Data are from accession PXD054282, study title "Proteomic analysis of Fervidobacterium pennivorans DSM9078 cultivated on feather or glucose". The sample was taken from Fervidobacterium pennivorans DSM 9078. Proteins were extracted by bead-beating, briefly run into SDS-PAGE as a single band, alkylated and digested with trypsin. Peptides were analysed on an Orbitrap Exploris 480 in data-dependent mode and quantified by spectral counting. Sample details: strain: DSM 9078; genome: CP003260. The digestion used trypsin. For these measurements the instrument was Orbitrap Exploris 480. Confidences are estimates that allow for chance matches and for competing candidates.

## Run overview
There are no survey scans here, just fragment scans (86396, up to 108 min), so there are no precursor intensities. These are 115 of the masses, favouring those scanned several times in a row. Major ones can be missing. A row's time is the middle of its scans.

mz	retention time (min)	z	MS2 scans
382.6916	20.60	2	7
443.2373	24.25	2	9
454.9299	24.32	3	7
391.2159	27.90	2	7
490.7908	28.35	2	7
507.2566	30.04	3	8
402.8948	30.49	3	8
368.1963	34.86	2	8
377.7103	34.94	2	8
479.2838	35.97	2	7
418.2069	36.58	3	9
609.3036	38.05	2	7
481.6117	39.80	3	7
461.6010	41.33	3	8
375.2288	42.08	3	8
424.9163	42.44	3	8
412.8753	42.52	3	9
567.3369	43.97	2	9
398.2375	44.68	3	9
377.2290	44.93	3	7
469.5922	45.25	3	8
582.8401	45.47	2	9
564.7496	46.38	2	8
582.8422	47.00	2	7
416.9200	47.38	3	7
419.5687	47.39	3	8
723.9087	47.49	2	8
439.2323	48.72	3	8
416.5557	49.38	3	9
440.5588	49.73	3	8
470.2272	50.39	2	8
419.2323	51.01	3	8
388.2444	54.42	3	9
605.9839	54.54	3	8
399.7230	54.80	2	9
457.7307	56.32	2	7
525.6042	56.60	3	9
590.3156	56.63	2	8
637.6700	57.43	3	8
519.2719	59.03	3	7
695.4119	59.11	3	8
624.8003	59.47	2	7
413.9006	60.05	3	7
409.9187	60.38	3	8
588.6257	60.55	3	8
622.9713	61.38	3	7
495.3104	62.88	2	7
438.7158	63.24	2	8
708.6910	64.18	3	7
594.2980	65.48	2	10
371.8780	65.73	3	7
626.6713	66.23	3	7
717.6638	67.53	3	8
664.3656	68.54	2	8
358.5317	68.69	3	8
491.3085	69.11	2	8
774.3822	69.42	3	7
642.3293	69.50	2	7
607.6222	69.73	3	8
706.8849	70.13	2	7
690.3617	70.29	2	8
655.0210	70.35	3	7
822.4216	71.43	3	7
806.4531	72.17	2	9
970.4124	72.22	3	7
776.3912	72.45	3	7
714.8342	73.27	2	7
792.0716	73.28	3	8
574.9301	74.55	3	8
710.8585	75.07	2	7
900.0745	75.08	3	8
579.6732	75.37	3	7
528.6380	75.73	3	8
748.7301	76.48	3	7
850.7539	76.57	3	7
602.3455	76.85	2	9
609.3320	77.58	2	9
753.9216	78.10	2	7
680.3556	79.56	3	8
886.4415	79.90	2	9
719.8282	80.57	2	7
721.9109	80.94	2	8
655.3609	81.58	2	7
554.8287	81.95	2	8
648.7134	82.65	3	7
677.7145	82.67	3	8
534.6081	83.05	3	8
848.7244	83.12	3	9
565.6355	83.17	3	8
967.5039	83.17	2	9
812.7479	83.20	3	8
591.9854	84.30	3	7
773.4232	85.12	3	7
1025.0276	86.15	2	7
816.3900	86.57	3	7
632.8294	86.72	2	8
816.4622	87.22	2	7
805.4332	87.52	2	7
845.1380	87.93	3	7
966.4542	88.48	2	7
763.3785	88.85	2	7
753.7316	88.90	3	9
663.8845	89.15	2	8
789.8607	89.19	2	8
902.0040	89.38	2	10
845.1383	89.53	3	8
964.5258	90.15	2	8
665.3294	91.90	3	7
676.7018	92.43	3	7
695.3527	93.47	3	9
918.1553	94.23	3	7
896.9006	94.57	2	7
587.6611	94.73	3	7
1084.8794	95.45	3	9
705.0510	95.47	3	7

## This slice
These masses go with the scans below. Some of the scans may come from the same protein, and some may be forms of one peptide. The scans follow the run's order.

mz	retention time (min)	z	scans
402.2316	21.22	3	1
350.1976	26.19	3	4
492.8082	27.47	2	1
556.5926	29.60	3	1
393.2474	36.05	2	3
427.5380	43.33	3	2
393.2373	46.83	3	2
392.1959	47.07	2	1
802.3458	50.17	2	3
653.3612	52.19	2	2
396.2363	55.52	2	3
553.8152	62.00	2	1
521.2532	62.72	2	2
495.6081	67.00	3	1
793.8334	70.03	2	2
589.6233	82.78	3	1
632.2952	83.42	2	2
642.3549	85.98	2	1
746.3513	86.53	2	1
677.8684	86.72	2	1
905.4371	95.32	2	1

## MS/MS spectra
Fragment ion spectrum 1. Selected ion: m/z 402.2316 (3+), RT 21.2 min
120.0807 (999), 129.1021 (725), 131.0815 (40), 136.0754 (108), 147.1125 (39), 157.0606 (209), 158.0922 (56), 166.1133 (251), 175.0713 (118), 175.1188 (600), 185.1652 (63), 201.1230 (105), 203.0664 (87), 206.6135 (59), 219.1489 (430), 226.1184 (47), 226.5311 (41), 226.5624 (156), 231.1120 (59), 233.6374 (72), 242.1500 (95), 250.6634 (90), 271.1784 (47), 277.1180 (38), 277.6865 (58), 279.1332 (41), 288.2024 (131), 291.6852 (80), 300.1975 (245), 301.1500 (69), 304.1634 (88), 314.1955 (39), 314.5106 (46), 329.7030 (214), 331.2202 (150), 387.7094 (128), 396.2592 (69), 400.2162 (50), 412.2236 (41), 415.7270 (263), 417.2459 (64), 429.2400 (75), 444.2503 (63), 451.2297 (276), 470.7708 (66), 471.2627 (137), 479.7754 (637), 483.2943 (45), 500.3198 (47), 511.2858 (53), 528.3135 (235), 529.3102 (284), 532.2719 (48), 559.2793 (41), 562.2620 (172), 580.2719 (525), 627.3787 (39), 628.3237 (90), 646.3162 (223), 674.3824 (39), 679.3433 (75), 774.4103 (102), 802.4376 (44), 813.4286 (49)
Identified fragments: 175.12 y1 +R, 331.22 y2 +R, 166.11 y2++, 329.70 y5++ +IVD, 415.73 y7++ +GD, 479.78 y8++ +K, 529.31 y9++ +V, 158.09 y1-NH3, 314.20 y2-NH3, 813.43 y7-NH3, 470.77 y8-H2O++, 471.26 y8-NH3++, 219.15 a2, 301.15 int(KGD), 400.22 int(VKGD), 120.08 F immonium
Match: FVKGDIVDRR - near certain
Source protein: dTDP-glucose 4,6-dehydratase (Ferpe_1106, H9UCG7)
Likely co-fragmented peptide: KKGDVVEFER/3 at m/z 402.89, with 304.16 y2, 451.23 y3, 528.31 b5, 580.27 y4, 627.38 b6, 679.34 y5

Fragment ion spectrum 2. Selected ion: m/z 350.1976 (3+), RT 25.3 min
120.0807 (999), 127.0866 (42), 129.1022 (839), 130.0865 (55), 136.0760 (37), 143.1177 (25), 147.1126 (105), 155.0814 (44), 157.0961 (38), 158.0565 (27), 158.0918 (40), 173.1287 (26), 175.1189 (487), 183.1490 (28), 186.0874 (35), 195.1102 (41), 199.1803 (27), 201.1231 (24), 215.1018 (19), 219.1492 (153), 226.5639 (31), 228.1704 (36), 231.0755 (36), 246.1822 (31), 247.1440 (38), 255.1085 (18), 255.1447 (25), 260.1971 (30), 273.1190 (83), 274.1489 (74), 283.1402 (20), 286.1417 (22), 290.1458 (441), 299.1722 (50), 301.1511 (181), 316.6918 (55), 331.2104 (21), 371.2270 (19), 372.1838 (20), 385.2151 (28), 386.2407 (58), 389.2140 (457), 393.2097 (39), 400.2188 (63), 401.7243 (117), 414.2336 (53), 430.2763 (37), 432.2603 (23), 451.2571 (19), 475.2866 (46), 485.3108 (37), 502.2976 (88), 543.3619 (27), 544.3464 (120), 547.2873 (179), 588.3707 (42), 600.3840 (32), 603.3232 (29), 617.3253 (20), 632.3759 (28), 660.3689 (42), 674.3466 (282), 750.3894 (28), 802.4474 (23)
Relative to scan 1, this peptide measures about 156.10 Da lighter. The peaks in common include that scan's y1. Moved by the same mass, divided by the ion's charge: scan 1's y8++ to 401.72 (y7++ here), y9++ to 451.26 (y8++ here).
Identified fragments: 175.12 y1 +R, 290.15 y2 +D, 389.21 y3 +V, 195.11 y3++, 502.30 y4 +I, 617.33 y5 +D, 674.35 y6 +G, 802.45 y7 +K, 401.72 y7++, 451.26 y8++ +V, 247.14 b2 +FV, 432.26 b4 +KG, 547.29 b5 +D, 274.15 b5++, 660.37 b6 +I, 158.09 y1-NH3, 273.12 y2-NH3, 372.18 y3-NH3, 393.21 y7-NH3++, 219.15 a2, 632.38 a6, 215.10 int(VD), 228.17 int(VK), 286.14 int(GDI), 301.15 int(KGD), 400.22 int(VKGD), 414.23 int(KGDI), 120.08 F immonium
Match: FVKGDIVDR - near certain
Source protein: dTDP-glucose 4,6-dehydratase (Ferpe_1106, H9UCG7)

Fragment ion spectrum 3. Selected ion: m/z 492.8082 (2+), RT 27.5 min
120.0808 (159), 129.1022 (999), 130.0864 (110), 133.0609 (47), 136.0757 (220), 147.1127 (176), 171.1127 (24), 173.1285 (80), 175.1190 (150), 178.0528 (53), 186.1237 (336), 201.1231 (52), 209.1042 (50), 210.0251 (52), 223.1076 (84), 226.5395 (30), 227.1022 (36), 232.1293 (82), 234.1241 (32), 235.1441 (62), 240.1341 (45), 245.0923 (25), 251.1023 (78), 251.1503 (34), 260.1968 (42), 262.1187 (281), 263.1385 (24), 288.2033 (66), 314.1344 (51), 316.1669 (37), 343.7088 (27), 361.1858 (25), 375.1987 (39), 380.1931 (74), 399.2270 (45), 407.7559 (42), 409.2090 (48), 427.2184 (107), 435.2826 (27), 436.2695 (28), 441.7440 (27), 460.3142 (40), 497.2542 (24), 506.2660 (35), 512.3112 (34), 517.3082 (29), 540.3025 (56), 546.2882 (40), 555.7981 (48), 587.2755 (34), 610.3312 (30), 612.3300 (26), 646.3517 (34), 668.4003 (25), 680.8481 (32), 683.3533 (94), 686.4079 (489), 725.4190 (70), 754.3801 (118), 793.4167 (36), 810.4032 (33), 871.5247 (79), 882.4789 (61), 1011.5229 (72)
Identified fragments: 147.11 y1 +K, 260.20 y2 +I, 460.31 y4 +SL, 686.41 y6 +PE, 343.71 y6++, 407.76 y7++ +K, 871.52 y8 +G, 436.27 y8++, 171.11 b2 +LG, 612.33 b6, 725.42 b7 +L, 129.10 y1-H2O, 130.09 y1-NH3, 668.40 y6-H2O, 314.13 int(PES), 427.22 int(PESL), 540.30 int(PESLI)
Match: LGKPESLIK - near certain
Source protein: a variant or close relative of dTDP-glucose 4,6-dehydratase (Ferpe_1106, H9UCG7)
Likely co-fragmented peptide: LSYVEKAHEEIR/3 at m/z 491.93, with 175.12 y1, 201.12 b2, 288.20 y2, 546.29 y4, 754.38 y6, 882.48 y7, 1011.52 y8

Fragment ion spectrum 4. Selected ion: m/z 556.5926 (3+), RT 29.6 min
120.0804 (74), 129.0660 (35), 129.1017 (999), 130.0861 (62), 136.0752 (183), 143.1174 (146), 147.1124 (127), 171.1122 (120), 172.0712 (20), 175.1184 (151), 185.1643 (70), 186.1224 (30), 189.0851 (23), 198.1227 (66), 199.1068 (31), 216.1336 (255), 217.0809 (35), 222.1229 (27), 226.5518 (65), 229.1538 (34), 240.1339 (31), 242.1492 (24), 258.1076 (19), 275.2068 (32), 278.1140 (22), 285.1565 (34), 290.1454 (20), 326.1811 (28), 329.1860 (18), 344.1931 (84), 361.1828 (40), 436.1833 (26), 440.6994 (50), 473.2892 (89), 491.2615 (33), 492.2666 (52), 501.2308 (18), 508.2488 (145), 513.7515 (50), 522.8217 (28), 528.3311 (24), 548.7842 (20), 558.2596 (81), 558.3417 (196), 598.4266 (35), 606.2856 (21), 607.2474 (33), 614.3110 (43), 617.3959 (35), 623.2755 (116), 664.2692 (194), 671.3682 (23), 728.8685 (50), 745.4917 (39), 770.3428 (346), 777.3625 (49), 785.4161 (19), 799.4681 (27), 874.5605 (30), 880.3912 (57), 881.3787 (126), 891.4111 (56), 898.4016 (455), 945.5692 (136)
Identified fragments: 147.11 y1 +K, 436.18 y3 +C[+57.0215]E, 607.25 y5 +GN, 664.27 y6 +G, 186.12 b2 +GK, 501.23 b5 +EGE, 614.31 b6 +I, 891.41 b8 +YN, 129.10 y1-H2O, 130.09 y1-NH3, 136.08 Y immonium
Match: GKEGEIYNIGGNC[+57.0215]EK - very likely
Source protein: a variant or close relative of dTDP-glucose 4,6-dehydratase (Ferpe_1106, H9UCG7)

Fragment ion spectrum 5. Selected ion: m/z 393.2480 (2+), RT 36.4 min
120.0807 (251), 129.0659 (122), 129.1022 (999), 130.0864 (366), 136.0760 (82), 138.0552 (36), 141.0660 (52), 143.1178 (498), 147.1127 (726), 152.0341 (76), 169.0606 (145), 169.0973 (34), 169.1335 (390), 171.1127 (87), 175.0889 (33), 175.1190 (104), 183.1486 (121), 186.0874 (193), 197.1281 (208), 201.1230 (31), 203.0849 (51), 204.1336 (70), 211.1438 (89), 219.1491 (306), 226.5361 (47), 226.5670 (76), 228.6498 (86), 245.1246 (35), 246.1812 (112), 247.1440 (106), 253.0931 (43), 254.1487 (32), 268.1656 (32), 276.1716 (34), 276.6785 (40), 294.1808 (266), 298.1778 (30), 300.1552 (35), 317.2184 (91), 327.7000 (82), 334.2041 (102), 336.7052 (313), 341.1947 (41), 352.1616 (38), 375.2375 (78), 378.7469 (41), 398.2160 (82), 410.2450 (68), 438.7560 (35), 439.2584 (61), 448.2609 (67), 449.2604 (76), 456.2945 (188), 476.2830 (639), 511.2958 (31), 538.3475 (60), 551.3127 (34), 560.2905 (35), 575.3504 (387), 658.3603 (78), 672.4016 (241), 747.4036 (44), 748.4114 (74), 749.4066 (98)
Identified fragments: 175.12 y1 +R, 375.24 y3 +IS, 476.28 y4 +T, 575.35 y5 +V, 672.40 y6 +P, 336.71 y6++, 211.14 b2 +LP, 245.12 y2-NH3, 327.70 y6-H2O++, 183.15 a2, 298.18 int(PVT)
Match: LPVTISR - likely; IPVTISR - long shot
Leucine and isoleucine cannot be told apart here.
Source protein: dTDP-glucose 4,6-dehydratase (Ferpe_1106, H9UCG7)

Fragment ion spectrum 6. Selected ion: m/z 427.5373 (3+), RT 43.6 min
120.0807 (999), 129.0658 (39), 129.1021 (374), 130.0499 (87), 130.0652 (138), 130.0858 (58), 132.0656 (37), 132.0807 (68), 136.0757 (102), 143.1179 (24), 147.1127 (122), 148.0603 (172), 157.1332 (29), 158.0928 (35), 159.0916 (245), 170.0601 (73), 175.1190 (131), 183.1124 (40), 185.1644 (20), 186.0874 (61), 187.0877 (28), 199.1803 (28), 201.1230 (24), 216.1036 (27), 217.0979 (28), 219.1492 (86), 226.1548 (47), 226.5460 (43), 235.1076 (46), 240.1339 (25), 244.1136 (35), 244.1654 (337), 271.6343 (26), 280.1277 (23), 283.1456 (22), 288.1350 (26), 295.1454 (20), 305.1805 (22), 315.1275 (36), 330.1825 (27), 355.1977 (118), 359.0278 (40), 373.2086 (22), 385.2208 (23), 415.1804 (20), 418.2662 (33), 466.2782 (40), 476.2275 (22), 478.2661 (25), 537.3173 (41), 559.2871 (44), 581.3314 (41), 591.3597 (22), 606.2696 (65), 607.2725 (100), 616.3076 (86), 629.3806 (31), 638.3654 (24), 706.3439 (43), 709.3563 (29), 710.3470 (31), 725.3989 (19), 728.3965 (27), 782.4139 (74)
Identified fragments: 147.11 y1 +K, 244.17 y2 +P, 373.21 y3 +E, 559.29 y4 +W, 616.31 y5 +G, 129.10 y1-H2O, 130.09 y1-NH3, 226.15 y2-H2O, 355.20 y3-H2O, 271.63 y4-NH3++, 120.08 F immonium, 159.09 W immonium
Match: MKEEFGWEPK - near certain
Source protein: a variant or close relative of dTDP-glucose 4,6-dehydratase (Ferpe_1106, H9UCG7)

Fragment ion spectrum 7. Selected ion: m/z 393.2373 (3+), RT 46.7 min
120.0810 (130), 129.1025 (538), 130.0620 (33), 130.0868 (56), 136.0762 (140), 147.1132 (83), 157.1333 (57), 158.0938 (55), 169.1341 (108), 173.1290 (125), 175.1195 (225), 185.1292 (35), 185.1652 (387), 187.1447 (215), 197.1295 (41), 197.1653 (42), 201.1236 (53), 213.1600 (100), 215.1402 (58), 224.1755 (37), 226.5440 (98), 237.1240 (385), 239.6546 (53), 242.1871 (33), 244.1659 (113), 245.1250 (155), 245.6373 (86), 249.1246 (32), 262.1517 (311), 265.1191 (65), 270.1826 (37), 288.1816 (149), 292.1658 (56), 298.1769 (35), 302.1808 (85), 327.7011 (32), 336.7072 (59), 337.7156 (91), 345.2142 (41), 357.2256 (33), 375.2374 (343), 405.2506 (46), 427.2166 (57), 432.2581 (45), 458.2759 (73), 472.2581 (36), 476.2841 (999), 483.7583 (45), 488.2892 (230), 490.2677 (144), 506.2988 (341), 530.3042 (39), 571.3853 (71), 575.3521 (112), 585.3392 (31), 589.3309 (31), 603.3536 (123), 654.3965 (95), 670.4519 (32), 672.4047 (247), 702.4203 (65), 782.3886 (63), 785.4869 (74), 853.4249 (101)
Identified fragments: 175.12 y1 +R, 262.15 y2 +S, 375.24 y3 +I, 476.28 y4 +T, 575.35 y5 +V, 288.18 y5++, 672.40 y6 +P, 336.71 y6++, 785.49 y7 +L, 265.12 b2 +TY, 506.30 b4 +KL, 603.35 b5 +P, 302.18 b5++, 702.42 b6 +V, 158.09 y1-NH3, 245.13 y2-NH3, 357.23 y3-H2O, 458.28 y4-H2O, 654.40 y6-H2O, 327.70 y6-H2O++, 488.29 b4-H2O, 585.34 b5-H2O, 237.12 a2, 169.13 int(PV-CO), 173.13 int(VT-CO), 187.14 int(TI-CO), 197.13 int(PV), 201.12 int(VT), 215.14 int(TI), 242.19 int(KL), 292.17 int(YK), 298.18 int(PVT), 405.25 int(YKL), 136.08 Y immonium
Match: TYKLPVTISR - near certain
Source protein: dTDP-glucose 4,6-dehydratase (Ferpe_1106, H9UCG7)

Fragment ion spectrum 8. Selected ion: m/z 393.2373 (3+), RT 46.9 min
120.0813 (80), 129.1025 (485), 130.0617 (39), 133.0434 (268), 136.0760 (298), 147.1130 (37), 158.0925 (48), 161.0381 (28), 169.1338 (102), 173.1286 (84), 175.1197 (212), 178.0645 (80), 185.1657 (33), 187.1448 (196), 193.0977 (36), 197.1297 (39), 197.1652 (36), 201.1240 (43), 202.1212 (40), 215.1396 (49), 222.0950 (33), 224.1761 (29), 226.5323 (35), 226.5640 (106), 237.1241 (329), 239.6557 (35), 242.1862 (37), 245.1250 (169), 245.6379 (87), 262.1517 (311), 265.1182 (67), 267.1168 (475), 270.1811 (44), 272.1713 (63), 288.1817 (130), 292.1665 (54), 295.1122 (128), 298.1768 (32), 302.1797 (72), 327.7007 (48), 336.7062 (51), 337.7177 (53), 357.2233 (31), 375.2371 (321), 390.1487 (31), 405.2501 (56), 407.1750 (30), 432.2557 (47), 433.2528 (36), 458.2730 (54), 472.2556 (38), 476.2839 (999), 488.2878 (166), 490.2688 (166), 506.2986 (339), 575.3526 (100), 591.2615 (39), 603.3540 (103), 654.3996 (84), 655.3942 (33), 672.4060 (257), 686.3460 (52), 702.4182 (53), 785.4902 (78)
The same precursor as scan 7 and at about the same time. The peaks in common include that scan's y2, y3, y4, y5, y5++, y6, y6++ and y7.
Identified fragments: 175.12 y1 +R, 262.15 y2 +S, 375.24 y3 +I, 476.28 y4 +T, 575.35 y5 +V, 288.18 y5++, 672.41 y6 +P, 336.71 y6++, 785.49 y7 +L, 265.12 b2 +TY, 506.30 b4 +KL, 603.35 b5 +P, 302.18 b5++, 702.42 b6 +V, 158.09 y1-NH3, 245.13 y2-NH3, 357.22 y3-H2O, 458.27 y4-H2O, 654.40 y6-H2O, 327.70 y6-H2O++, 488.29 b4-H2O, 237.12 a2, 169.13 int(PV-CO), 173.13 int(VT-CO), 187.14 int(TI-CO), 197.13 int(PV), 201.12 int(VT), 215.14 int(TI), 242.19 int(KL), 292.17 int(YK), 298.18 int(PVT), 405.25 int(YKL), 136.08 Y immonium
Match: TYKLPVTISR - near certain
Source protein: dTDP-glucose 4,6-dehydratase (Ferpe_1106, H9UCG7)

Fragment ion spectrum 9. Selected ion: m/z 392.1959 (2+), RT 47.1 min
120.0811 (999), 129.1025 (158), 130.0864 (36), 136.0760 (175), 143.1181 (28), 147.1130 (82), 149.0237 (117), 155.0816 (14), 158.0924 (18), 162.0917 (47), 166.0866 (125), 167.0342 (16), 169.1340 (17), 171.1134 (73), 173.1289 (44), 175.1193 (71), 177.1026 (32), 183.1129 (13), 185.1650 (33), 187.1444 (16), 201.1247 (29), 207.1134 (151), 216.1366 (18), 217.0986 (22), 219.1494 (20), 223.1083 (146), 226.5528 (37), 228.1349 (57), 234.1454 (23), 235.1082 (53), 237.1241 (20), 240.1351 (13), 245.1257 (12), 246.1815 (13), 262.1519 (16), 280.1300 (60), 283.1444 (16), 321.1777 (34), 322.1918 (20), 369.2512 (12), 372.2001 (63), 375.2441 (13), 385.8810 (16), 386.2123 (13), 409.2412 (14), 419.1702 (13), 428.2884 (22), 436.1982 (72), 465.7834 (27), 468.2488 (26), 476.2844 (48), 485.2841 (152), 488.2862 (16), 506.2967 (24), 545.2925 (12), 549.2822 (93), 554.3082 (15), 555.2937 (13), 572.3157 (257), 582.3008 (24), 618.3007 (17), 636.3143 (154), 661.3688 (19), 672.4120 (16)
Identified fragments: 147.11 y1 +K, 234.15 y2 +S, 321.18 y3 +S, 235.11 b2 +YA, 129.10 y1-H2O, 130.09 y1-NH3, 216.14 y2-H2O, 217.10 b2-H2O, 207.11 a2, 136.08 Y immonium
Match: YAIDSSK - very likely
Source protein: a variant or close relative of dTDP-glucose 4,6-dehydratase (Ferpe_1106, H9UCG7)

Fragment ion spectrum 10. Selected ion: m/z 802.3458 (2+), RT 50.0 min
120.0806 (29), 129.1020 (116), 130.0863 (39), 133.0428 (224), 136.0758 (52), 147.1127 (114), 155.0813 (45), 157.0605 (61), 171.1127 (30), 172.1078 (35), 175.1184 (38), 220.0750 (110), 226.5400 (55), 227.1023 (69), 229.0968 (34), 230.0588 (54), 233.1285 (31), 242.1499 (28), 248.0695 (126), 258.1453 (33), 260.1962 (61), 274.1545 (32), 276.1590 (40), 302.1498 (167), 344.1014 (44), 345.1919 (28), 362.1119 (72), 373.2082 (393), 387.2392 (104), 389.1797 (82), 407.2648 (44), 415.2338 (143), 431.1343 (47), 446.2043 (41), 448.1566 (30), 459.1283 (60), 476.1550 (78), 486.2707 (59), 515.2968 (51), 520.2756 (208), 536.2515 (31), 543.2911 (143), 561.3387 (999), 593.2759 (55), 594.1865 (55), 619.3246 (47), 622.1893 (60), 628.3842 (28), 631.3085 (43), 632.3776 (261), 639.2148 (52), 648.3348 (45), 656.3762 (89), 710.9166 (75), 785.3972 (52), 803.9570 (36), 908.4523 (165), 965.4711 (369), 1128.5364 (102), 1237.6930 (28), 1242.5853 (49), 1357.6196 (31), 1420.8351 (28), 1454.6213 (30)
Identified fragments: 147.11 y1 +K, 373.21 y3 +PE, 520.28 y4 +F, 648.33 y5 +Q, 908.45 y7 +PY, 965.47 y8 +G, 1128.54 y9 +Y, 1242.59 y10 +N, 248.07 b2 +C[+57.0215]S, 362.11 b3 +N, 476.16 b4 +N, 639.21 b5 +Y, 129.10 y1-H2O, 130.09 y1-NH3, 258.15 y2-H2O, 631.31 y5-NH3, 230.06 b2-H2O, 344.10 b3-H2O, 459.13 b4-NH3, 622.19 b5-NH3, 133.04 a1, 220.08 a2, 155.08 int(GP), 227.10 int(PE), 389.18 int(PYQ), 446.20 int(GPYQ), 536.25 int(PYQF), 120.08 F immonium, 136.08 Y immonium
Match: C[+57.0215]SNNYGPYQFPEK - near certain
Source protein: dTDP-glucose 4,6-dehydratase (Ferpe_1106, H9UCG7)

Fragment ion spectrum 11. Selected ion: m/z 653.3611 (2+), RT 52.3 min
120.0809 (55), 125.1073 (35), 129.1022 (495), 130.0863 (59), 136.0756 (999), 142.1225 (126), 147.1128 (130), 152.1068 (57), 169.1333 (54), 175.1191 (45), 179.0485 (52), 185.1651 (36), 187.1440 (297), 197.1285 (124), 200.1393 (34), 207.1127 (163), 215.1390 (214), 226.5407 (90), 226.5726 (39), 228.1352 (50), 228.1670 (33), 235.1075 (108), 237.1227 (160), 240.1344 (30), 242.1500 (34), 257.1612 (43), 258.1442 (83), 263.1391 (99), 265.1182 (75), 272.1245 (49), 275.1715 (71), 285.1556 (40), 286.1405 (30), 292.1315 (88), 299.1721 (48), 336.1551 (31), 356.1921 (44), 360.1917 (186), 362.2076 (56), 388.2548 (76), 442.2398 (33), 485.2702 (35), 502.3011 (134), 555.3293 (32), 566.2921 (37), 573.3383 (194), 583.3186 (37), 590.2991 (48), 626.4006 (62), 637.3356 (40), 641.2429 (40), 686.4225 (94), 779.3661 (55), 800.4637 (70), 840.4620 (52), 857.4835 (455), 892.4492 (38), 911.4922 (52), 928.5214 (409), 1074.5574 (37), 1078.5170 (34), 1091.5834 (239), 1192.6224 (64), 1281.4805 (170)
Identified fragments: 147.11 y1 +K, 275.17 y2 +Q, 388.25 y3 +L, 502.30 y4 +N, 573.34 y5 +A, 686.42 y6 +L, 800.46 y7 +N, 857.48 y8 +G, 928.52 y9 +A, 1091.58 y10 +Y, 1192.62 y11 +T, 215.14 b2 +LT, 129.10 y1-H2O, 130.09 y1-NH3, 257.16 y2-H2O, 258.14 y2-NH3, 485.27 y4-NH3, 840.46 y8-NH3, 911.49 y9-NH3, 1074.56 y10-NH3, 197.13 b2-H2O, 360.19 b3-H2O, 187.14 a2, 207.11 int(YA-CO), 235.11 int(YA), 237.12 int(TY-CO), 242.15 int(LQ), 265.12 int(TY), 292.13 int(YAG), 299.17 int(NLA), 336.16 int(TYA), 356.19 int(NLQ), 136.08 Y immonium
Match: LTYAGNLANLQK - near certain
Source protein: dTDP-glucose 4,6-dehydratase (Ferpe_1106, H9UCG7)
Likely co-fragmented peptide: LNGEIFVNDER/2 at m/z 653.32, with 175.12 y1, 228.14 b2, 285.16 b3, 779.37 y6, 892.45 y7, 1078.52 y9

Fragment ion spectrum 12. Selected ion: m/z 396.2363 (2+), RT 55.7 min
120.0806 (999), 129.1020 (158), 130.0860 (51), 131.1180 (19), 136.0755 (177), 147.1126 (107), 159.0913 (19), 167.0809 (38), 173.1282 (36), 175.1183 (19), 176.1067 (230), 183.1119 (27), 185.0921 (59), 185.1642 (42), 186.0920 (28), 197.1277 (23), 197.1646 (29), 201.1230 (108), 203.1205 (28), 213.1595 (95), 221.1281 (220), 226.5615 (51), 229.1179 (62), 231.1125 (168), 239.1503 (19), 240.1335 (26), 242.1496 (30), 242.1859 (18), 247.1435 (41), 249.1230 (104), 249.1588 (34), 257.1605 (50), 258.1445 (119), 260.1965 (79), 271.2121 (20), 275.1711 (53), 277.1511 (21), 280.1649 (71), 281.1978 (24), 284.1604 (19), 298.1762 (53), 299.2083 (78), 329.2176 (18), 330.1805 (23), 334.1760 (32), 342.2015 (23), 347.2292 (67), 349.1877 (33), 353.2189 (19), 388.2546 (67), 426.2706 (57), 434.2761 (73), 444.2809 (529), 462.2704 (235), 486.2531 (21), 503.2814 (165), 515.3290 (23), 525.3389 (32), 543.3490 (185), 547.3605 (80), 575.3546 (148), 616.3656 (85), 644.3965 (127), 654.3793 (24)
Identified fragments: 147.11 y1 +K, 260.20 y2 +L, 347.23 y3 +S, 444.28 y4 +P, 543.35 y5 +V, 644.40 y6 +T, 249.12 b2 +FT, 129.10 y1-H2O, 130.09 y1-NH3, 242.19 y2-H2O, 329.22 y3-H2O, 426.27 y4-H2O, 525.34 y5-H2O, 231.11 b2-H2O, 330.18 b3-H2O, 221.13 a2, 167.08 int(PS-H2O), 173.13 int(TV-CO), 183.11 int(TV-H2O), 185.09 int(PS), 197.13 int(VP), 201.12 int(TV), 280.16 int(TVP-H2O), 284.16 int(VPS), 298.18 int(TVP), 120.08 F immonium
Match: FTVPSLK - near certain
Source protein: DUF5723 domain-containing protein (Ferpe_1209, H9UCQ4)

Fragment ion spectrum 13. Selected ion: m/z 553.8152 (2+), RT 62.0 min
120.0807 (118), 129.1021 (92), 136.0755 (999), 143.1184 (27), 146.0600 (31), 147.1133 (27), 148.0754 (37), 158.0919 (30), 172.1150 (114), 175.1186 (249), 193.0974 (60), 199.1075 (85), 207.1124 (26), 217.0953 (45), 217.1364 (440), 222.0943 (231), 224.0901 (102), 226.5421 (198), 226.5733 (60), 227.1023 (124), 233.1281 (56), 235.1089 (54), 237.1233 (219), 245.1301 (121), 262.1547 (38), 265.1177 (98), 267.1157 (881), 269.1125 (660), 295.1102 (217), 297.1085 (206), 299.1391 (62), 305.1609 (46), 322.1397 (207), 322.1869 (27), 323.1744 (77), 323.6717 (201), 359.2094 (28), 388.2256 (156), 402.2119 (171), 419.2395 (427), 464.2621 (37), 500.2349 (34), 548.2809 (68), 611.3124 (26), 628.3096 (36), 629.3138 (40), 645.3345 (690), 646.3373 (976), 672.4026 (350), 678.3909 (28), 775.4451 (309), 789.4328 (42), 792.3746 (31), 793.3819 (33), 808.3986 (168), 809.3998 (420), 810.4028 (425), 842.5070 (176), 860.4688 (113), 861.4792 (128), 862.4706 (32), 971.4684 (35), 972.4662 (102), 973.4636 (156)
Identified fragments: 175.12 y1 +R, 672.40 y6, 842.51 y8 +GL, 265.12 b2 +TY, 322.14 b3 +G, 158.09 y1-NH3, 237.12 a2, 136.08 Y immonium
Match: TYGLPVTISR - near certain
Source protein: a variant or close relative of dTDP-glucose 4,6-dehydratase (Ferpe_1106, H9UCG7)

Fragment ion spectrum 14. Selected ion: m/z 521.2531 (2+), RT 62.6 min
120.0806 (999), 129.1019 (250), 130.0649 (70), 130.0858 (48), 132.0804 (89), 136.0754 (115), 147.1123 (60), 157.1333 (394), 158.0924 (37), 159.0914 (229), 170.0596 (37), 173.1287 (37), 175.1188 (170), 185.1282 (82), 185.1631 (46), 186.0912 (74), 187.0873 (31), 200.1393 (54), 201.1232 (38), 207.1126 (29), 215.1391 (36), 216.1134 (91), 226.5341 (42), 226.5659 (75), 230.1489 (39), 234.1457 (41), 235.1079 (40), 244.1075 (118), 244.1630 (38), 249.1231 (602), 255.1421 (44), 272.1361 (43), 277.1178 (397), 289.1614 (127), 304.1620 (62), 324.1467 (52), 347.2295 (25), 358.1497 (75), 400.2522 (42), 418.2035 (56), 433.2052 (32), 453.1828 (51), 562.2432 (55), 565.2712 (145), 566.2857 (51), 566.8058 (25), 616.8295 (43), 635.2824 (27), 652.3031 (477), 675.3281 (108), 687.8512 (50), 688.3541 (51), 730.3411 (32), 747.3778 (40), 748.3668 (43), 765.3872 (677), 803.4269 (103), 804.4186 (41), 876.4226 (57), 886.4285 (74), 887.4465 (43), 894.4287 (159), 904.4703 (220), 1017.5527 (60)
Identified fragments: 175.12 y1 +R, 289.16 y2 +N, 418.20 y3 +E, 565.27 y4 +F, 652.30 y5 +S, 765.39 y6 +L, 894.43 y7 +E, 277.12 b2 +FE, 158.09 y1-NH3, 272.14 y2-NH3, 635.28 y5-NH3, 747.38 y6-H2O, 748.37 y6-NH3, 876.42 y7-H2O, 249.12 a2, 173.13 int(LS-CO), 201.12 int(LS), 207.11 int(SF-CO), 235.11 int(SF), 120.08 F immonium
Match: FELSFENR - near certain
Source protein: DUF5723 domain-containing protein (Ferpe_1209, H9UCQ4)
Likely co-fragmented peptide: ALGWNITKIEEER/3 at m/z 520.28, with 185.13 b2, 304.16 y2, 433.21 y3, 562.24 y4, 675.33 y5, 803.43 y6, 904.47 y7, 1017.55 y8

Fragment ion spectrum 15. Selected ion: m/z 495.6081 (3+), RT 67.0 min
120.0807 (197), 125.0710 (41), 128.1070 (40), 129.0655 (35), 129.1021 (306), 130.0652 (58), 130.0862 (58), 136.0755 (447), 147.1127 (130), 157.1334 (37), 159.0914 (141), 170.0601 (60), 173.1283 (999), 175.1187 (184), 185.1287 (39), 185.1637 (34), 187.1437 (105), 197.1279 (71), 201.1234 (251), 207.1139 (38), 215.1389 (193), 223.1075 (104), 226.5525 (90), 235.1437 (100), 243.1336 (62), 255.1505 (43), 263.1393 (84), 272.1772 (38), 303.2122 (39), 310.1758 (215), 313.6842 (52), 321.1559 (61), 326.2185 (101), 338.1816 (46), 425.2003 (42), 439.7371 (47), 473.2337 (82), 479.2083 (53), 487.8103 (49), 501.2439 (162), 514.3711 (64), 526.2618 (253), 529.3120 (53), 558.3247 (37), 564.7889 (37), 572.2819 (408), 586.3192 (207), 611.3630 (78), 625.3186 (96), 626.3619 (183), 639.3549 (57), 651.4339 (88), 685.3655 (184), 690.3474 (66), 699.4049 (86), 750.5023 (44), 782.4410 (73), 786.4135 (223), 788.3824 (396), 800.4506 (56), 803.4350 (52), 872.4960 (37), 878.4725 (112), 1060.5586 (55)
Identified fragments: 175.12 y1 +R, 338.18 y2 +Y, 501.24 y3 +Y, 572.28 y4 +A, 685.37 y5 +L, 786.41 y6 +T, 473.23 b5, 586.32 b6 +L, 699.40 b7 +L, 800.45 b8 +T, 321.16 y2-NH3, 782.44 b8-H2O, 558.32 a6, 136.08 Y immonium
Match: KASADLLTLAYYR - near certain
Source protein: a variant or close relative of dTDP-glucose 4,6-dehydratase (Ferpe_1106, H9UCG7)

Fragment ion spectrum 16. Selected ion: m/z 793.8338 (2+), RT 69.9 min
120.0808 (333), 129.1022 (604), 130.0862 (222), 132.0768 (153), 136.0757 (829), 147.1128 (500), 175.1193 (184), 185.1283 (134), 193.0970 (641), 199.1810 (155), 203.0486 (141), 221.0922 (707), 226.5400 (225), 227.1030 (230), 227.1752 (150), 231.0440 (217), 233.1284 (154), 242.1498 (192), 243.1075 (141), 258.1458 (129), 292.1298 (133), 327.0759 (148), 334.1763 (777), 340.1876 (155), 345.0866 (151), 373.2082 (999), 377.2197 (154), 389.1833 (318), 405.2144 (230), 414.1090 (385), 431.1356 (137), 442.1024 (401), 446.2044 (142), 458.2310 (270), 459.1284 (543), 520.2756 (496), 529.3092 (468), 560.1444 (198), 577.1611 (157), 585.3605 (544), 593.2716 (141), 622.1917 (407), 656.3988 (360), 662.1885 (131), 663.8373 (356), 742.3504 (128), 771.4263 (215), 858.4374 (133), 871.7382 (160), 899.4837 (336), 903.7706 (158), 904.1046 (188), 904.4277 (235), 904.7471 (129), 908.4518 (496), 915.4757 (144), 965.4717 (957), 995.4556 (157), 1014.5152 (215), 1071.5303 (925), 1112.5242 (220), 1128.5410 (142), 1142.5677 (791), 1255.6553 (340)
Against scan 10, this peptide measures about 17.02 Da lighter. The peaks in common include that scan's y1, y3, y4, y7, y8 and y9. Moved by the same mass: scan 10's b2 to 231.04, b3 to 345.09, b4 to 459.13, b5 to 622.19.
Identified fragments: 147.11 y1 +K, 373.21 y3 +PE, 520.28 y4 +F, 908.45 y7 +PYQ, 965.47 y8 +G, 1128.54 y9 +Y, 231.04 b2 +C[+39.9949]S, 345.09 b3 +N, 459.13 b4 +N, 622.19 b5 +Y, 129.10 y1-H2O, 130.09 y1-NH3, 258.15 y2-H2O, 327.08 b3-H2O, 442.10 b4-NH3, 662.19 b6-NH3, 203.05 a2, 431.14 a4, 389.18 int(PYQ), 446.20 int(GPYQ), 120.08 F immonium, 136.08 Y immonium
Match: C[+39.9949]SNNYGPYQFPEK - likely
Source protein: dTDP-glucose 4,6-dehydratase (Ferpe_1106, H9UCG7), if the peptide is right

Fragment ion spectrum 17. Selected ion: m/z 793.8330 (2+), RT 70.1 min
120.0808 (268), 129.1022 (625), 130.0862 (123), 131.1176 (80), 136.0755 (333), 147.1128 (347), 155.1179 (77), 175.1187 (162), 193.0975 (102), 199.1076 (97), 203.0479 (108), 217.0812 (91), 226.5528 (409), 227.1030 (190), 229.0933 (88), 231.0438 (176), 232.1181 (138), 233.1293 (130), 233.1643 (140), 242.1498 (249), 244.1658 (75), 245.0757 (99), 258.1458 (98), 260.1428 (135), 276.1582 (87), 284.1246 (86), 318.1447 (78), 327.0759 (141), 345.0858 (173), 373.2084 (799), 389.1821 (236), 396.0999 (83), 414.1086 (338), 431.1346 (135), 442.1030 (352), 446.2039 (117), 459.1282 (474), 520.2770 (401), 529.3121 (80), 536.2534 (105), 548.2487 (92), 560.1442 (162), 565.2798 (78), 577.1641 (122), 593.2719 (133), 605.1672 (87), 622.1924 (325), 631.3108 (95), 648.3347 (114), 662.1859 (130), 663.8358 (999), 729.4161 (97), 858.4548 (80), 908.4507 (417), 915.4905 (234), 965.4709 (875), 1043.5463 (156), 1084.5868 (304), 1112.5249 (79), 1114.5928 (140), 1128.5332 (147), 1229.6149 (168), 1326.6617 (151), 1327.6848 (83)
Against scan 10, the neutral mass is about 17.03 Da lighter. The peaks in common include that scan's y1, y3, y4, y5, y7, y8 and y9. Moved by the same mass: scan 10's b2 to 231.04, b3 to 345.09, b4 to 459.13, b5 to 622.19.
Identified fragments: 147.11 y1 +K, 276.16 y2 +E, 373.21 y3 +P, 520.28 y4 +F, 648.33 y5 +Q, 908.45 y7 +PY, 965.47 y8 +G, 1128.53 y9 +Y, 231.04 b2 +C[+39.9949]S, 345.09 b3 +N, 459.13 b4 +N, 622.19 b5 +Y, 129.10 y1-H2O, 130.09 y1-NH3, 258.15 y2-H2O, 631.31 y5-NH3, 327.08 b3-H2O, 442.10 b4-NH3, 605.17 b5-NH3, 662.19 b6-NH3, 203.05 a2, 431.13 a4, 199.11 int(PE-CO), 227.10 int(PE), 229.09 int(NN), 318.14 int(YGP), 389.18 int(PYQ), 446.20 int(GPYQ), 536.25 int(PYQF), 120.08 F immonium, 136.08 Y immonium
Match: C[+39.9949]SNNYGPYQFPEK - likely
Source protein: dTDP-glucose 4,6-dehydratase (Ferpe_1106, H9UCG7), if the peptide is right

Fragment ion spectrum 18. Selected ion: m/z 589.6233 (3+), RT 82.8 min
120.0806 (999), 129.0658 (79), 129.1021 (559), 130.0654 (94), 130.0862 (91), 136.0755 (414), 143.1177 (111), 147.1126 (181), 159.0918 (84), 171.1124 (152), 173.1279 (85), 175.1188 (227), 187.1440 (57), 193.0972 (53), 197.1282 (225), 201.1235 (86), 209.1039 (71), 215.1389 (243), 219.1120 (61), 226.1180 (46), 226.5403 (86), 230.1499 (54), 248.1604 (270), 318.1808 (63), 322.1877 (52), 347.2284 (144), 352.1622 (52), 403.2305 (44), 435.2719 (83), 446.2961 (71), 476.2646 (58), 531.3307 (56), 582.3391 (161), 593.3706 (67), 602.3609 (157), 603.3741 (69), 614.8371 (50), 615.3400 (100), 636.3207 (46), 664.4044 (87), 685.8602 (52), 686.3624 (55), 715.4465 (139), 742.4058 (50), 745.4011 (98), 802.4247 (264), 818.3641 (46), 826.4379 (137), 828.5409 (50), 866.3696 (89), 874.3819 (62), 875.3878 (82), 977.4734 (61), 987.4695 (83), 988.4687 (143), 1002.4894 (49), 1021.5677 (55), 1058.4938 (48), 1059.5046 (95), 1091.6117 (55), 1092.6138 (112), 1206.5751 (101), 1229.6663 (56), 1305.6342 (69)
Identified fragments: 175.12 y1 +R, 322.19 y2 +F, 435.27 y3 +L, 582.34 y4 +F, 745.40 y5 +Y, 802.42 y6 +G, 866.37 b7, 120.08 F immonium, 136.08 Y immonium
Match: FKVESC[+57.0215]DVGYFLFR - near certain
Source protein: DUF5723 domain-containing protein (Ferpe_1209, H9UCQ4)

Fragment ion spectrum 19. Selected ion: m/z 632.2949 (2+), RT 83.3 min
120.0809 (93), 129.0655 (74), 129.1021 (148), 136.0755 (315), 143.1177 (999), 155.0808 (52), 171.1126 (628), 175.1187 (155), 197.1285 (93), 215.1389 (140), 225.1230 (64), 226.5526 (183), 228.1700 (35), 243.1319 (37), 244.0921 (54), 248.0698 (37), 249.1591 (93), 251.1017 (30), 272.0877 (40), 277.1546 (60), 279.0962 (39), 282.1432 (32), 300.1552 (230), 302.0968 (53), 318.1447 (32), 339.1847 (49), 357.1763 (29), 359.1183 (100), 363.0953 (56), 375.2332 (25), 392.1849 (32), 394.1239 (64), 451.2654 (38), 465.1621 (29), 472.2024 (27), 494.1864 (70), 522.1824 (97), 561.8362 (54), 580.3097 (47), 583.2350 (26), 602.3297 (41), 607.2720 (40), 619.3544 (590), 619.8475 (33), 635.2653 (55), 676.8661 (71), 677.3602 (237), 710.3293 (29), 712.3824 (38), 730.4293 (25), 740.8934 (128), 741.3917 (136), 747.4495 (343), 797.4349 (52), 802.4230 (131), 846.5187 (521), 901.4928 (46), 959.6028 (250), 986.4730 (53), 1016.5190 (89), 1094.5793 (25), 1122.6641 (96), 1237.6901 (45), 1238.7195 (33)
Relative to scan 18, the neutral mass is about 503.27 Da lighter. Recurring here: scan 18's y1 and y6. Shifted by that mass: scan 18's b7 to 363.10 (b3 here).
Identified fragments: 175.12 y1 +R, 802.42 y6, 901.49 y7 +V, 1016.52 y8 +D, 248.07 b2 +SC[+57.0215], 363.10 b3 +D, 120.08 F immonium, 136.08 Y immonium
Match: SC[+57.0215]DVGYFLFR - toss-up
Source protein: DUF5723 domain-containing protein (Ferpe_1209, H9UCQ4), if the peptide is right

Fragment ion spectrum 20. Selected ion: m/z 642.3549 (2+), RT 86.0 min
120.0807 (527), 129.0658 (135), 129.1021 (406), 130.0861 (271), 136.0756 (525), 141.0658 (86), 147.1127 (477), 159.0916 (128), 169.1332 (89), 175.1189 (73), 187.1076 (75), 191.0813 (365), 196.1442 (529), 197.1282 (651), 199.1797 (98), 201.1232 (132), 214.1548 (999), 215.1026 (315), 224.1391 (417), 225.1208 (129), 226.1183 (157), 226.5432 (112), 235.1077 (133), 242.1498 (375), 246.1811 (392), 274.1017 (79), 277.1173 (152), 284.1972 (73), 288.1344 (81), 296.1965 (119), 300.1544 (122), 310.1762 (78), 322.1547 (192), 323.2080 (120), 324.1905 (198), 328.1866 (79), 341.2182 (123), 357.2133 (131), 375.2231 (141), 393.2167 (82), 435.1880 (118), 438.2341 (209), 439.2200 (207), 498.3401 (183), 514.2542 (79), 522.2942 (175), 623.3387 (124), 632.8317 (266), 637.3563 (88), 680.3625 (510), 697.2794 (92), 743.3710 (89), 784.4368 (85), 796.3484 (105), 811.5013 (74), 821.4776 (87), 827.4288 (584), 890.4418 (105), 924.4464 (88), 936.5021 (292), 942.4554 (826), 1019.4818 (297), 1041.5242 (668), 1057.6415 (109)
Identified fragments: no ion series assigned
Match: unidentified

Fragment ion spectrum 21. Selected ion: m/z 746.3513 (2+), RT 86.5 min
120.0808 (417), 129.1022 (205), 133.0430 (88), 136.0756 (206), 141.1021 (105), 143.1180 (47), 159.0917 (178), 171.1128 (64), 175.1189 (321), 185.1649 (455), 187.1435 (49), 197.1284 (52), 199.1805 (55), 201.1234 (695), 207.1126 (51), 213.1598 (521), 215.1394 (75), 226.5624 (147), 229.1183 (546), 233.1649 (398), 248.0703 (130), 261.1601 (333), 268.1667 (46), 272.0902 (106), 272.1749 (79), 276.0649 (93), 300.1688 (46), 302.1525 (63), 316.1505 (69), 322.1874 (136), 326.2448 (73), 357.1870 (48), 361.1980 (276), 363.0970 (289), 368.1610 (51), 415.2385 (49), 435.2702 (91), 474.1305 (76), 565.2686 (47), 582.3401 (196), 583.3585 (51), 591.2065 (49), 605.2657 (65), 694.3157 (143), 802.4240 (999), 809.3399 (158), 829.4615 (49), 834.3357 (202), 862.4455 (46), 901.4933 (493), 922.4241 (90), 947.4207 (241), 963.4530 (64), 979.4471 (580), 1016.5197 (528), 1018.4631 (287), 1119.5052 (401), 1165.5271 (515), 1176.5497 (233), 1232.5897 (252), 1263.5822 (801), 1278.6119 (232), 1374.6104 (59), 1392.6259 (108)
Against scan 18, the neutral mass is about 275.16 Da lighter. Recurring here: that scan's y1, y2, y3, y4 and y6. Shifted by that mass: that scan's b7 to 591.21 (b5 here).
Identified fragments: 175.12 y1 +R, 322.19 y2 +F, 435.27 y3 +L, 582.34 y4 +F, 802.42 y6 +GY, 901.49 y7 +V, 1016.52 y8 +D, 1176.55 y9 +C[+57.0215], 1263.58 y10 +S, 1392.63 y11 +E, 229.12 b2 +VE, 316.15 b3 +S, 591.21 b5 +C[+57.0215]D, 1374.61 y11-H2O, 201.12 a2, 248.07 int(SC[+57.0215]), 276.06 int(C[+57.0215]D), 363.10 int(SC[+57.0215]D), 368.16 int(GYF), 120.08 F immonium, 133.04 C(cam) immonium, 136.08 Y immonium
Match: VESC[+57.0215]DVGYFLFR - near certain
Source protein: DUF5723 domain-containing protein (Ferpe_1209, H9UCQ4)
Likely co-fragmented peptide: FLLTAINDEDWR/2 at m/z 746.88, with 261.16 b2, 361.20 y2, 605.27 y4, 834.34 y6, 947.42 y7, 1018.46 y8, 1119.51 y9, 1232.59 y10

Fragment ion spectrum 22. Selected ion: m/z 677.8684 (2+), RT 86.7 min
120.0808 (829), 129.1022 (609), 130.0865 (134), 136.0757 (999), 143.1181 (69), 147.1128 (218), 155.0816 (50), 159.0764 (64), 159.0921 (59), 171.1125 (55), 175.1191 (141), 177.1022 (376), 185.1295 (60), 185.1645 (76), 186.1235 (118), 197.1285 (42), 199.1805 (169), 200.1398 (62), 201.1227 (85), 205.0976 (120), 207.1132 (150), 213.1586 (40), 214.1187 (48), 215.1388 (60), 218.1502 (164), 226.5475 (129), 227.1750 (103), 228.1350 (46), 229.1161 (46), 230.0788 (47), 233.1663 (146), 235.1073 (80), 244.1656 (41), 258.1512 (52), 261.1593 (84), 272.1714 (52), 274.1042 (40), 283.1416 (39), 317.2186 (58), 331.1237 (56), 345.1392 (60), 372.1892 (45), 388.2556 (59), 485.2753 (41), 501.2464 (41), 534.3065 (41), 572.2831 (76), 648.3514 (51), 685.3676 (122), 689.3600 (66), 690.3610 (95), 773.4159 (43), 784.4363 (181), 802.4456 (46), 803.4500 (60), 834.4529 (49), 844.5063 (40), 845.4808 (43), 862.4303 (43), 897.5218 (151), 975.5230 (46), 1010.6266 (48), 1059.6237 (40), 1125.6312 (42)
Identified fragments: 175.12 y1 +R, 501.25 y3 +YY, 572.28 y4 +A, 685.37 y5 +L, 784.44 y6 +V, 897.52 y7 +L, 1125.63 y9 +DL, 159.08 b2 +AS, 345.14 b4 +AD, 274.10 int(SAD), 136.08 Y immonium
Match: ASADLLVLAYYR - near certain
Source protein: dTDP-glucose 4,6-dehydratase (Ferpe_1106, H9UCG7)

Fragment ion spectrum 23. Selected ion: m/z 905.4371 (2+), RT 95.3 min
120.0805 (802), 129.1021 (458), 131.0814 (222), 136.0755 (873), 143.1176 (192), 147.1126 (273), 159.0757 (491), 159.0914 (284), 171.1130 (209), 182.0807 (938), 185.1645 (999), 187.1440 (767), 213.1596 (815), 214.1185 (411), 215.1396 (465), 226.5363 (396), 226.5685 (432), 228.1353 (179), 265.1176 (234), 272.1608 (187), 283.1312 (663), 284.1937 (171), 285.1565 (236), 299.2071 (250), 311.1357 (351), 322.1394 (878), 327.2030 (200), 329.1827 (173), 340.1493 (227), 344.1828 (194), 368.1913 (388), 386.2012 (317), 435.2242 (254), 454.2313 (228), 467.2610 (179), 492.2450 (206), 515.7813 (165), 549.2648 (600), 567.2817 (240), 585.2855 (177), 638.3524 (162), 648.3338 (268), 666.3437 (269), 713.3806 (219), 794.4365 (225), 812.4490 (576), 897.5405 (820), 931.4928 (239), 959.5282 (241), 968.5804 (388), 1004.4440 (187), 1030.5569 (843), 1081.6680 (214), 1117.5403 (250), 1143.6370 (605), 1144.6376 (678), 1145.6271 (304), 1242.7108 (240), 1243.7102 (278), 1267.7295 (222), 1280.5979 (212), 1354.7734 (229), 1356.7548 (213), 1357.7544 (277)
Identified fragments: 147.11 y1 +K, 1004.44 y7, 1117.54 y8 +L, 1280.60 y9 +Y, 215.14 b2 +TI, 344.18 b3 +E, 129.10 y1-H2O, 187.14 a2, 136.08 Y immonium, 159.09 W immonium
Match: TIEWYLNNEQWWK - likely
Source protein: a variant or close relative of dTDP-glucose 4,6-dehydratase (Ferpe_1106, H9UCG7), if the peptide is right

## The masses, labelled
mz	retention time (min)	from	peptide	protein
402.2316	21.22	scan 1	FVKGDIVDRR	dTDP-glucose 4,6-dehydratase (H9UCG7)
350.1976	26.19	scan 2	FVKGDIVDR	dTDP-glucose 4,6-dehydratase (H9UCG7)
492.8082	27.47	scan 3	LGKPESLIK	a variant or close relative of dTDP-glucose 4,6-dehydratase (H9UCG7)
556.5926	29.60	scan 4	GKEGEIYNIGGNC[+57.0215]EK	a variant or close relative of dTDP-glucose 4,6-dehydratase (H9UCG7)
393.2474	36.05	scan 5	LPVTISR (I or L uncertain)	dTDP-glucose 4,6-dehydratase (H9UCG7)
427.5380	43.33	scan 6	MKEEFGWEPK	a variant or close relative of dTDP-glucose 4,6-dehydratase (H9UCG7)
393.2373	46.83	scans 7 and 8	TYKLPVTISR	dTDP-glucose 4,6-dehydratase (H9UCG7)
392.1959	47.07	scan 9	YAIDSSK	a variant or close relative of dTDP-glucose 4,6-dehydratase (H9UCG7)
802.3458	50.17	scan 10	C[+57.0215]SNNYGPYQFPEK	dTDP-glucose 4,6-dehydratase (H9UCG7)
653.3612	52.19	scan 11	LTYAGNLANLQK	dTDP-glucose 4,6-dehydratase (H9UCG7)
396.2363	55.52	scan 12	FTVPSLK	DUF5723 domain-containing protein (H9UCQ4)
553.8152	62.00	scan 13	TYGLPVTISR	a variant or close relative of dTDP-glucose 4,6-dehydratase (H9UCG7)
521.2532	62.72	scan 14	FELSFENR	DUF5723 domain-containing protein (H9UCQ4)
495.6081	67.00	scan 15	KASADLLTLAYYR	a variant or close relative of dTDP-glucose 4,6-dehydratase (H9UCG7)
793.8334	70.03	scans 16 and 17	C[+39.9949]SNNYGPYQFPEK (uncertain)	dTDP-glucose 4,6-dehydratase (H9UCG7), if the peptide is right
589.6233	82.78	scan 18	FKVESC[+57.0215]DVGYFLFR	DUF5723 domain-containing protein (H9UCQ4)
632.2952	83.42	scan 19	SC[+57.0215]DVGYFLFR (uncertain)	DUF5723 domain-containing protein (H9UCQ4), if the peptide is right
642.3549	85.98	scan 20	unknown	-
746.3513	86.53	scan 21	VESC[+57.0215]DVGYFLFR	DUF5723 domain-containing protein (H9UCQ4)
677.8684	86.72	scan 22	ASADLLVLAYYR	dTDP-glucose 4,6-dehydratase (H9UCG7)
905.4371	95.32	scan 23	TIEWYLNNEQWWK (uncertain)	a variant or close relative of dTDP-glucose 4,6-dehydratase (H9UCG7), if the peptide is right

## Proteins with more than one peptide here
- Scans 1, 2, 3, 4, 5, 6, 7, 8, 9, 10, 11, 13, 15 and 22: 13 peptides of dTDP-glucose 4,6-dehydratase (Ferpe_1106, H9UCG7) or of its close relatives. Scans 16, 17 and 23 may belong here too.
- Scans 12, 14, 18 and 21: 4 peptides of DUF5723 domain-containing protein (Ferpe_1209, H9UCQ4). These scans cover residues 143-150 and 175-195 of its 259 residues. Scan 19 may belong here too.